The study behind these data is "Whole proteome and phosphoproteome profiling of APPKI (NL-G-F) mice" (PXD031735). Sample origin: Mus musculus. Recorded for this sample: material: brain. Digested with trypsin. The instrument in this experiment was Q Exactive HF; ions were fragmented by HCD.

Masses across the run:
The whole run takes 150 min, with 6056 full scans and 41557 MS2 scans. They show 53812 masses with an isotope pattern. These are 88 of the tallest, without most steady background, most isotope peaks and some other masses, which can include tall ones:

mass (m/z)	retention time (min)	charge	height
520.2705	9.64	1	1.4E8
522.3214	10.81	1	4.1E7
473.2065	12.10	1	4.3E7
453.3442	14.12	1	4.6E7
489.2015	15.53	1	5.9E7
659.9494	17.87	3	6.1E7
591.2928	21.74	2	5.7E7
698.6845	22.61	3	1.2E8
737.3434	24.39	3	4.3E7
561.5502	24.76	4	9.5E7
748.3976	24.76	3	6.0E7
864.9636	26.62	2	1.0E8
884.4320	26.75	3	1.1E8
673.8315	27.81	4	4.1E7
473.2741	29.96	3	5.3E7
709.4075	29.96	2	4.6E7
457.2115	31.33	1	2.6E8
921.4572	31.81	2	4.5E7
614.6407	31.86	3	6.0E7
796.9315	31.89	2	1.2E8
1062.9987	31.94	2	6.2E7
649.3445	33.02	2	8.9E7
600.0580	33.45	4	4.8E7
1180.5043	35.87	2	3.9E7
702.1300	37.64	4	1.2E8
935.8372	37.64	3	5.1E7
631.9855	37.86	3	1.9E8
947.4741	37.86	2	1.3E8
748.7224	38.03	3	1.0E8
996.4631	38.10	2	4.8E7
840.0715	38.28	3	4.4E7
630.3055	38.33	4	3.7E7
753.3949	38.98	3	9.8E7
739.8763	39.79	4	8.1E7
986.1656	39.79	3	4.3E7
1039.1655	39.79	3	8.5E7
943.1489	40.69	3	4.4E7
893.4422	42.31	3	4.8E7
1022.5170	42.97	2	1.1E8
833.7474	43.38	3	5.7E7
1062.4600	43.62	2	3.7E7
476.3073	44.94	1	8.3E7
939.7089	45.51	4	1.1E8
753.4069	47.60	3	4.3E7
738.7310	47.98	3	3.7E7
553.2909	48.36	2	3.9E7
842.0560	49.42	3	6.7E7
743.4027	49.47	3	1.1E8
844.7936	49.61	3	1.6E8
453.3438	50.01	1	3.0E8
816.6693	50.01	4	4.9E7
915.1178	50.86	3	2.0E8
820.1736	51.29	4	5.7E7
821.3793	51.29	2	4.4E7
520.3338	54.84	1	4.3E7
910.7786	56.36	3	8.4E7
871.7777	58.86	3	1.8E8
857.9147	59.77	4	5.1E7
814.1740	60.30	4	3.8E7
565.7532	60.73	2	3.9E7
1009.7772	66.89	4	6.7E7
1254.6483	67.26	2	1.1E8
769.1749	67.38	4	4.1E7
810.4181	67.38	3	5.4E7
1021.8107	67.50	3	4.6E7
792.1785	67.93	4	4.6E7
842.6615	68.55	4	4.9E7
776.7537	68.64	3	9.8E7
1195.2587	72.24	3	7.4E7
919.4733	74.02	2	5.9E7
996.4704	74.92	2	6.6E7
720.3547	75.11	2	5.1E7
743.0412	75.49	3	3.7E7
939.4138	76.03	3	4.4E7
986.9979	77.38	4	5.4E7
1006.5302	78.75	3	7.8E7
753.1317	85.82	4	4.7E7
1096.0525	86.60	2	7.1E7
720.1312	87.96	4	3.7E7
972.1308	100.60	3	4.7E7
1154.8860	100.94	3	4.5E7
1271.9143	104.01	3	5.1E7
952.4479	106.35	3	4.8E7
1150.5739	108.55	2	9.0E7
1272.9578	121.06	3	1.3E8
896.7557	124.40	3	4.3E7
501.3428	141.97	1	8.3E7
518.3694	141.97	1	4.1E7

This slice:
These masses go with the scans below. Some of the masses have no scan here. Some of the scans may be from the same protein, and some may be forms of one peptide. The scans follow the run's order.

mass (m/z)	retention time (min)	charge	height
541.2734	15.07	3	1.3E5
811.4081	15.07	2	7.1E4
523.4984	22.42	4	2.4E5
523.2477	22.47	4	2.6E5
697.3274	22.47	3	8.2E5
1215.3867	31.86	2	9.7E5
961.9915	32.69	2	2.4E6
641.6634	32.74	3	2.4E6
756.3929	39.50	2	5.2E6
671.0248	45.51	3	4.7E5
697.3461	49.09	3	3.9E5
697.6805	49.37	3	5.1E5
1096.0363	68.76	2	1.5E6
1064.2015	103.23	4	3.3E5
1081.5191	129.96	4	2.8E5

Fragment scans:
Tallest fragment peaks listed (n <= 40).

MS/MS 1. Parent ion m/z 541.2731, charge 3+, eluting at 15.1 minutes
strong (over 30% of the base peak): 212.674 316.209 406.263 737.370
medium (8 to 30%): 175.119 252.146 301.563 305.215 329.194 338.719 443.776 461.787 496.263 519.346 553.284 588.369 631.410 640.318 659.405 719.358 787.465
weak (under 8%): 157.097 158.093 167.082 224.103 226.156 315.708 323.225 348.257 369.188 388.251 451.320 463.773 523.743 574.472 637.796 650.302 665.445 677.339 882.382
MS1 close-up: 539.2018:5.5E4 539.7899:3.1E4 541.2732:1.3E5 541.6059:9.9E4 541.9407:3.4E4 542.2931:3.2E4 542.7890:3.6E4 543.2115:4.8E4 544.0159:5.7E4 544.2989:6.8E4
Peak assignments: y1 175.119; y4 496.263; y5 553.284; y6 640.318; y7 737.370; y7(2+) 369.188; b1 406.263; b2 519.346; y1-NH3 158.093; y7-H2O 719.358; b3-H3PO4 588.369; b4-H3PO4 659.405; b5-H3PO4 787.465; cleaved tag 305.215
Proposed peptides:
1. [+304.2071]-TIS[+79.9663]AQPSGPSHR (0.99)
From: Membrane-associated phosphatidylinositol transfer protein 2 (Pitpnm2, Q6ZPQ6)

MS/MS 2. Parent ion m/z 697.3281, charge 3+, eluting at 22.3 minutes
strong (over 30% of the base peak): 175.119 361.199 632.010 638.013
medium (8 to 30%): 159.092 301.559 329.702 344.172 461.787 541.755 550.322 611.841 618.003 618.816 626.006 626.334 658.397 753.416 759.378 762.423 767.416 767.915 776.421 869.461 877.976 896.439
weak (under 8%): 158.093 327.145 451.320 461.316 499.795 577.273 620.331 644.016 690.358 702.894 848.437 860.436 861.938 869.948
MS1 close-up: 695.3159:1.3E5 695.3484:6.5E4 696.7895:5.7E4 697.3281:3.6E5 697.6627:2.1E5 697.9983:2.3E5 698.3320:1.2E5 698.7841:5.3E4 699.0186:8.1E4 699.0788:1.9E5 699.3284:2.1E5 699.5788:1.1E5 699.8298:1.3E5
Peak assignments: y1 175.119; y2 361.199; y4 577.273; y5 690.358; b1 461.316; y1-NH3 158.093; y2-NH3 344.172; y6-H3PO4 759.378; y7-H3PO4 896.439; y10-H3PO4(2+) 618.816; b4-H3PO4 658.397; b4-H3PO4(2+) 329.702; b7-H3PO4(2+) 499.795; immonium W 159.092
Proposed peptides:
1. [+304.2071]-RGAS[+79.9663]PSRHS[+79.9663]ISEWR (0.95)
From: Membrane-associated phosphatidylinositol transfer protein 2 (Pitpnm2, Q6ZPQ6)

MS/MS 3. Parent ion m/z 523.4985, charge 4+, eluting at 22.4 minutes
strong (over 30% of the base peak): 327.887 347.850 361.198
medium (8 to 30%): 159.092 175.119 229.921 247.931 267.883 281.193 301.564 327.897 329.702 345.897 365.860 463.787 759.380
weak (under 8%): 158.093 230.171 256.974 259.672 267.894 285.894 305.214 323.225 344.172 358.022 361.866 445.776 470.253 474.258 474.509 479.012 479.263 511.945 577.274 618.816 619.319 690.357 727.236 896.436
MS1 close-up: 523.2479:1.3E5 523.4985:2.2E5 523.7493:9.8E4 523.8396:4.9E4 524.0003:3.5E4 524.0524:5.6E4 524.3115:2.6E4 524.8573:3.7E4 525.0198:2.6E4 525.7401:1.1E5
Peak assignments: y1 175.119; y2 361.198; y4 577.274; y5 690.357; b2(2+) 259.672; y1-NH3 158.093; y2-NH3 344.172; y6-H3PO4 759.380; y7-H3PO4 896.436; y10-H3PO4(2+) 618.816; b4-H3PO4(2+) 329.702; immonium W 159.092; cleaved tag 305.214; y10-H3PO4(2+) M+1 619.319
Proposed peptides:
1. [+304.2071]-RGAS[+79.9663]PSRHS[+79.9663]ISEWR at M+1 (0.80)
2. [+304.2071]-RGAS[+79.9663]PS[+79.9663]RHSISEWR at M+1 (0.15)
From: Membrane-associated phosphatidylinositol transfer protein 2 (Pitpnm2, Q6ZPQ6)

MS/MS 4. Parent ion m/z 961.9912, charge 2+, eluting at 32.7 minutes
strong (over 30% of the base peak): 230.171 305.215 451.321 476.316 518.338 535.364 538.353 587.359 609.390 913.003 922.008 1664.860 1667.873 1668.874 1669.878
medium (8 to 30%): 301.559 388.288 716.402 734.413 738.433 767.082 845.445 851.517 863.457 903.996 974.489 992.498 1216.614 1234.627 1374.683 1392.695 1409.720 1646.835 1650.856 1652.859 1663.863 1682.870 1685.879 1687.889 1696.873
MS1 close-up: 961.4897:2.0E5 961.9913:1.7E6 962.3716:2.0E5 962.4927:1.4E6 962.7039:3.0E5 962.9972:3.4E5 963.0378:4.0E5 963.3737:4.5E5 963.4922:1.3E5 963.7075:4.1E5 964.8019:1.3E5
Peak assignments: y1 451.321; y2 538.353; y3 609.390; y4 738.433; y5 851.517; b2 518.338; b3-H3PO4 587.359; b4-H3PO4 716.402; b5-H3PO4 845.445; b6-H3PO4 974.489; b8-H3PO4 1216.614; b10-H3PO4 1374.683; precursor-H3PO4(2+) 913.003; cleaved tag 305.215
Proposed peptides:
1. [+304.2071]-GRS[+79.9663]EEELEASK[+304.2071] (0.99)
From: [F-actin]-monooxygenase MICAL3 (Mical3, Q8CJ19)

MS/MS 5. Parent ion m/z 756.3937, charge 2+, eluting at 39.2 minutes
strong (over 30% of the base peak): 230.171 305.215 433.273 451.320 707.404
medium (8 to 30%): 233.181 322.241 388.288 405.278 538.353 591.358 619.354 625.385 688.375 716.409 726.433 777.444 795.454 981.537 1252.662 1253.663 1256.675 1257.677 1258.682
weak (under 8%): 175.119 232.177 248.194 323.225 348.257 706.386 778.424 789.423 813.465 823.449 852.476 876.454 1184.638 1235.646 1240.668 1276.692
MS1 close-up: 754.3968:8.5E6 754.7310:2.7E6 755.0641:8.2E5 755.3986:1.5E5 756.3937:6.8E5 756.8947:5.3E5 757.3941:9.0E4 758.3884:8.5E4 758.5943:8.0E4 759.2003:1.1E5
Peak assignments: y1 451.320; y2 538.353; y3 625.385; y4 726.433; b1 433.273; b2 619.354; y5-H3PO4 795.454; y6-H3PO4 981.537; b3-H3PO4 688.375; b4-H3PO4 789.423; b5-H3PO4 876.454; a1 405.278; a2 591.358; precursor-H3PO4(2+) 707.404; cleaved tag 305.215
Proposed peptides:
1. [+304.2071]-QWS[+79.9663]TSSK[+304.2071] (0.75)
2. [+304.2071]-QWST[+79.9663]SSK[+304.2071] (0.20)
From: Membrane-associated phosphatidylinositol transfer protein 2 (Pitpnm2, Q6ZPQ6)

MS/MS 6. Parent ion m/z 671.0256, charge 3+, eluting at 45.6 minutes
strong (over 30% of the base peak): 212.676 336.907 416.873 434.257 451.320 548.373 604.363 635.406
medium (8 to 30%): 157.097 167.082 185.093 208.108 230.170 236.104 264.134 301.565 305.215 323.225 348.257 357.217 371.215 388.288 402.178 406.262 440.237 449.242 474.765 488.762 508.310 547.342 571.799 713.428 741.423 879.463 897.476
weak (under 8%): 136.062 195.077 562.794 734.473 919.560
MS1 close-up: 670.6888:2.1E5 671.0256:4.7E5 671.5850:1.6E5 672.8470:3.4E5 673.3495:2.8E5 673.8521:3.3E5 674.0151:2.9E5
Peak assignments: y1 451.320; y2 548.373; y3 635.406; y4 734.473; y7(2+) 508.310; b1 434.257; b2 547.342; b3 604.363; b4 741.423; b4(2+) 371.215; b6-H3PO4 897.476; b6-H3PO4(2+) 449.242; a1 406.262; a4 713.428; int. PS-CO 157.097; int. PS-H2O 167.082; int. PS 185.093; cleaved tag 305.215
Proposed peptides:
1. [+304.2071]-EIGHSS[+79.9663]PPSVSPK[+304.2071] at M+1 (0.60)
2. [+304.2071]-EIGHS[+79.9663]SPPSVSPK[+304.2071] at M+1 (0.40)
From: Lysosomal cholesterol signaling protein (Gpr155, A2AWR3)

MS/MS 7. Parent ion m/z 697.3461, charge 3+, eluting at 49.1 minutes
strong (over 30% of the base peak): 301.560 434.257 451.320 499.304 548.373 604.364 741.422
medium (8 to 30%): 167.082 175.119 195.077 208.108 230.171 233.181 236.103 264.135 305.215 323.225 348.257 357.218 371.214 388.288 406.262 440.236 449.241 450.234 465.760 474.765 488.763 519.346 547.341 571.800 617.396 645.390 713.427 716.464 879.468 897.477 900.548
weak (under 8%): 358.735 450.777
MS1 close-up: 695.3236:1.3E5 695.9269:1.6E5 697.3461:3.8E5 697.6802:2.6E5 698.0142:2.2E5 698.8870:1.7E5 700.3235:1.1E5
Peak assignments: y1 451.320; y2 548.373; b1 434.257; b2 547.341; b3 604.364; b4 741.422; b4(2+) 371.214; y3-H3PO4 617.396; y4-H3PO4 716.464; y4-H3PO4(2+) 358.735; y6-H3PO4 900.548; y6-H3PO4(2+) 450.777; y7-H3PO4(2+) 499.304; b6-H3PO4 897.477; b6-H3PO4(2+) 449.241; a1 406.262; a2 519.346; a4 713.427; cleaved tag 305.215
Proposed peptides:
1. [+304.2071]-EIGHSS[+79.9663]PPSVS[+79.9663]PK[+304.2071] (0.80)
2. [+304.2071]-EIGHS[+79.9663]SPPSVS[+79.9663]PK[+304.2071] (0.20)
From: Lysosomal cholesterol signaling protein (Gpr155, A2AWR3)

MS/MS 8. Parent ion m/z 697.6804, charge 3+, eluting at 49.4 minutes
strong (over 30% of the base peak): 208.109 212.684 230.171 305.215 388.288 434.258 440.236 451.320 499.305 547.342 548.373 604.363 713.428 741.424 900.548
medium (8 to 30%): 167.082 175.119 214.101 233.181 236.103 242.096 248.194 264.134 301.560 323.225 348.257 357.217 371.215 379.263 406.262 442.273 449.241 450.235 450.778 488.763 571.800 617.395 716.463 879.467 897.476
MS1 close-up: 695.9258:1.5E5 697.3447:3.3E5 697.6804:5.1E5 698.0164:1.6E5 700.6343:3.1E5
Peak assignments: y1 451.320; y2 548.373; b1 434.258; b2 547.342; b3 604.363; b4 741.424; b4(2+) 371.215; y3-H3PO4 617.395; y4-H3PO4 716.463; y6-H3PO4 900.548; y6-H3PO4(2+) 450.778; y7-H3PO4(2+) 499.305; b6-H3PO4 897.476; b6-H3PO4(2+) 449.241; a1 406.262; a4 713.428; cleaved tag 305.215
Proposed peptides:
1. [+304.2071]-EIGHSS[+79.9663]PPSVS[+79.9663]PK[+304.2071] at M+1 (0.60)
2. [+304.2071]-EIGHS[+79.9663]SPPSVS[+79.9663]PK[+304.2071] at M+1 (0.15)
3. other (0.25)
From: Lysosomal cholesterol signaling protein (Gpr155, A2AWR3), if the peptide is right

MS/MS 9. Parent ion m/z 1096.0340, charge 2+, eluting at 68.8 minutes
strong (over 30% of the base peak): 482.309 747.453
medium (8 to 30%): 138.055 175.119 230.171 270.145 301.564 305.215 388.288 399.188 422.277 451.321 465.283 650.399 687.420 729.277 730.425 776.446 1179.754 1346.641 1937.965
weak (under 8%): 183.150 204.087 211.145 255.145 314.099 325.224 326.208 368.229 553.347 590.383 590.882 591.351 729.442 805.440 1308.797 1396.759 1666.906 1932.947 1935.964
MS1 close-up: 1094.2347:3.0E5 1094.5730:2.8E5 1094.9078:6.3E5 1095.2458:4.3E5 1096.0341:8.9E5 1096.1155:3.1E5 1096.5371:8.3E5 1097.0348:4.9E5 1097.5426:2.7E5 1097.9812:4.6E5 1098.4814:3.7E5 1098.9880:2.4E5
Peak assignments: y1 175.119; y4 482.309; y5 553.347; y6 650.399; y7 747.453; y8 1179.754; y8(2+) 590.383; y9 1308.797; y11(2+) 776.446; y12 1666.906; y3-NH3 368.229; y4-NH3 465.283; y7-NH3 730.425; b3-H3PO4 314.099; b9-H3PO4 1346.641; int. PL-CO 183.150; int. PL 211.145; int. NEEK[+304.2071] 805.440; cleaved tag 305.215; y8(2+) M+1 590.882
Proposed peptides:
1. [+42.0106]-S[+79.9663]DSLDNEEK[+304.2071]PPAPPLR (0.65)
2. [+42.0106]-SDS[+79.9663]LDNEEK[+304.2071]PPAPPLR (0.30)
From: Serine/threonine-protein kinase PAK 3 (Pak3, Q61036)

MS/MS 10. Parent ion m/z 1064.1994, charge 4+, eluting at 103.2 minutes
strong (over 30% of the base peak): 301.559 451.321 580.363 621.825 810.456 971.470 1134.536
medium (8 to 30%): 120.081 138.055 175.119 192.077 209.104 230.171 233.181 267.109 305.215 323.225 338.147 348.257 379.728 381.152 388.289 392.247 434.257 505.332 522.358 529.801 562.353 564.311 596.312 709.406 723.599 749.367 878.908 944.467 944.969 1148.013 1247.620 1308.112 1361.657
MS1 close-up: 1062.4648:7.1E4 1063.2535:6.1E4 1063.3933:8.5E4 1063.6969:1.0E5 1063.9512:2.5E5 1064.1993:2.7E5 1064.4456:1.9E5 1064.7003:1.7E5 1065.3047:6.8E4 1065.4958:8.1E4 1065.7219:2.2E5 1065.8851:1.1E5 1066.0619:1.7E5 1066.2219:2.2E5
Peak assignments: y1 451.321; y2 580.363; y3 709.406; y4 810.456; y5 971.470; y6 1134.536; y7 1247.620; y8 1361.657; y2-H2O 562.353; b8-H3PO4(2+) 596.312; int. AHE 338.147; int. HEN 381.152; immonium F 120.081; cleaved tag 305.215
Proposed peptides:
1. [+304.2071]-M[+15.9949]QSIARDS[+79.9663]DEGS[+79.9663]EEEFFDAHENLYC[+58.0055]TEEK[+304.2071] at M+2 (0.45)
2. [+304.2071]-M[+15.9949]QS[+79.9663]IARDSDEGS[+79.9663]EEEFFDAHENLYC[+58.0055]TEEK[+304.2071] at M+2 (0.40)
3. [+304.2071]-M[+15.9949]QS[+79.9663]IARDS[+79.9663]DEGSEEEFFDAHENLYC[+58.0055]TEEK[+304.2071] at M+2 (0.05)
From: Membrane-associated phosphatidylinositol transfer protein 2 (Pitpnm2, Q6ZPQ6)

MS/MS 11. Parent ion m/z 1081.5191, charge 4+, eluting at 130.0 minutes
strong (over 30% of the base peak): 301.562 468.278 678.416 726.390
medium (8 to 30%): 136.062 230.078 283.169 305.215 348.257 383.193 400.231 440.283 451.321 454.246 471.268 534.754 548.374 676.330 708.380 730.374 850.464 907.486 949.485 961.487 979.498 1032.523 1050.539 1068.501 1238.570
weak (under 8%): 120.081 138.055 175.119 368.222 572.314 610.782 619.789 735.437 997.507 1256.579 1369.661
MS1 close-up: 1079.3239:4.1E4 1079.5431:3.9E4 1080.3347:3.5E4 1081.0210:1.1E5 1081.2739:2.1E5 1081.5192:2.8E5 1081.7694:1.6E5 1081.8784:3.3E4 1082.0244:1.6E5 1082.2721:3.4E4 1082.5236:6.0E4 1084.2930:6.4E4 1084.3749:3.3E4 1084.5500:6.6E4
Peak assignments: y1 175.119; y4 400.231; y5 471.268; y6 572.314; y8 726.390; b1 468.278; b3 678.416; b4 735.437; b5 850.464; b6 907.486; b7 1068.501; b9 1256.579; b10 1369.661; y5-NH3 454.246; y8-H2O 708.380; y11-H3PO4 979.498; y12-H3PO4 1050.539; b9-H2O 1238.570; a1 440.283; int. GDG 230.078; int. PLGD 383.193; immonium F 120.081; cleaved tag 305.215
Proposed peptides:
1. [+304.2071]-YPLGDGC[+58.0055]STLLADVLQTHNTVFQEHAAPSS[+79.9663]PGTAPAGR at M+2 (0.50)
2. [+304.2071]-YPLGDGC[+58.0055]STLLADVLQTHN[+0.9840]TVFQEHAAPS[+79.9663]SPGTAPAGR at M+1 (0.15)
3. [+304.2071]-YPLGDGC[+58.0055]STLLADVLQTHNTVFQEHAAPS[+79.9663]SPGTAPAGR at M+2 (0.15)
4. other (0.20)
From: Membrane-associated phosphatidylinositol transfer protein 2 (Pitpnm2, Q6ZPQ6), if the peptide is right

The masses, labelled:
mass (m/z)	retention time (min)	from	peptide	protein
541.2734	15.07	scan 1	[+304.2071]-TIS[+79.9663]AQPSGPSHR	Pitpnm2
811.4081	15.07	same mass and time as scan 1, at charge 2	[+304.2071]-TIS[+79.9663]AQPSGPSHR	Pitpnm2
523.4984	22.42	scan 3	[+304.2071]-RGAS[+79.9663]PSRHS[+79.9663]ISEWR at M+1 (site uncertain)	Pitpnm2
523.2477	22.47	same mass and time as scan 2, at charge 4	[+304.2071]-RGAS[+79.9663]PSRHS[+79.9663]ISEWR	Pitpnm2
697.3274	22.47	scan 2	[+304.2071]-RGAS[+79.9663]PSRHS[+79.9663]ISEWR	Pitpnm2
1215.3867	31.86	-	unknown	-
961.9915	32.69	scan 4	[+304.2071]-GRS[+79.9663]EEELEASK[+304.2071]	Mical3
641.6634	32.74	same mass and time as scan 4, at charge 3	[+304.2071]-GRS[+79.9663]EEELEASK[+304.2071]	Mical3
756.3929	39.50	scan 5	[+304.2071]-QWS[+79.9663]TSSK[+304.2071] (site uncertain)	Pitpnm2
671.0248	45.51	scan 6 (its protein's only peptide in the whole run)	[+304.2071]-EIGHSS[+79.9663]PPSVSPK[+304.2071] at M+1 (site uncertain)	Gpr155 (rests on one peptide)
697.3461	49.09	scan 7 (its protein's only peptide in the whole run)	[+304.2071]-EIGHSS[+79.9663]PPSVS[+79.9663]PK[+304.2071] (site uncertain)	Gpr155 (rests on one peptide)
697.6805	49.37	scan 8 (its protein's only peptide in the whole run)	[+304.2071]-EIGHSS[+79.9663]PPSVS[+79.9663]PK[+304.2071] at M+1 (uncertain)	Gpr155, if the peptide is right (rests on one peptide)
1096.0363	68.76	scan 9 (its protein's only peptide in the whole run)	[+42.0106]-S[+79.9663]DSLDNEEK[+304.2071]PPAPPLR (site uncertain)	Pak3 (rests on one peptide)
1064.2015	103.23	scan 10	[+304.2071]-M[+15.9949]QSIARDS[+79.9663]DEGS[+79.9663]EEEFFDAHENLYC[+58.0055]TEEK[+304.2071] at M+2 (site uncertain)	Pitpnm2
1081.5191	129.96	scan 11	[+304.2071]-YPLGDGC[+58.0055]STLLADVLQTHNTVFQEHAAPSS[+79.9663]PGTAPAGR at M+2 (only a guess)	Pitpnm2, if the peptide is right

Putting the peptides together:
- Scans 1, 2, 3, 5 and 10: 4 peptides of Membrane-associated phosphatidylinositol transfer protein 2 (Pitpnm2, Q6ZPQ6). These scans cover residues 300-306, 313-355 and 1282-1293 of its 1335 residues. Scan 11 may belong here too.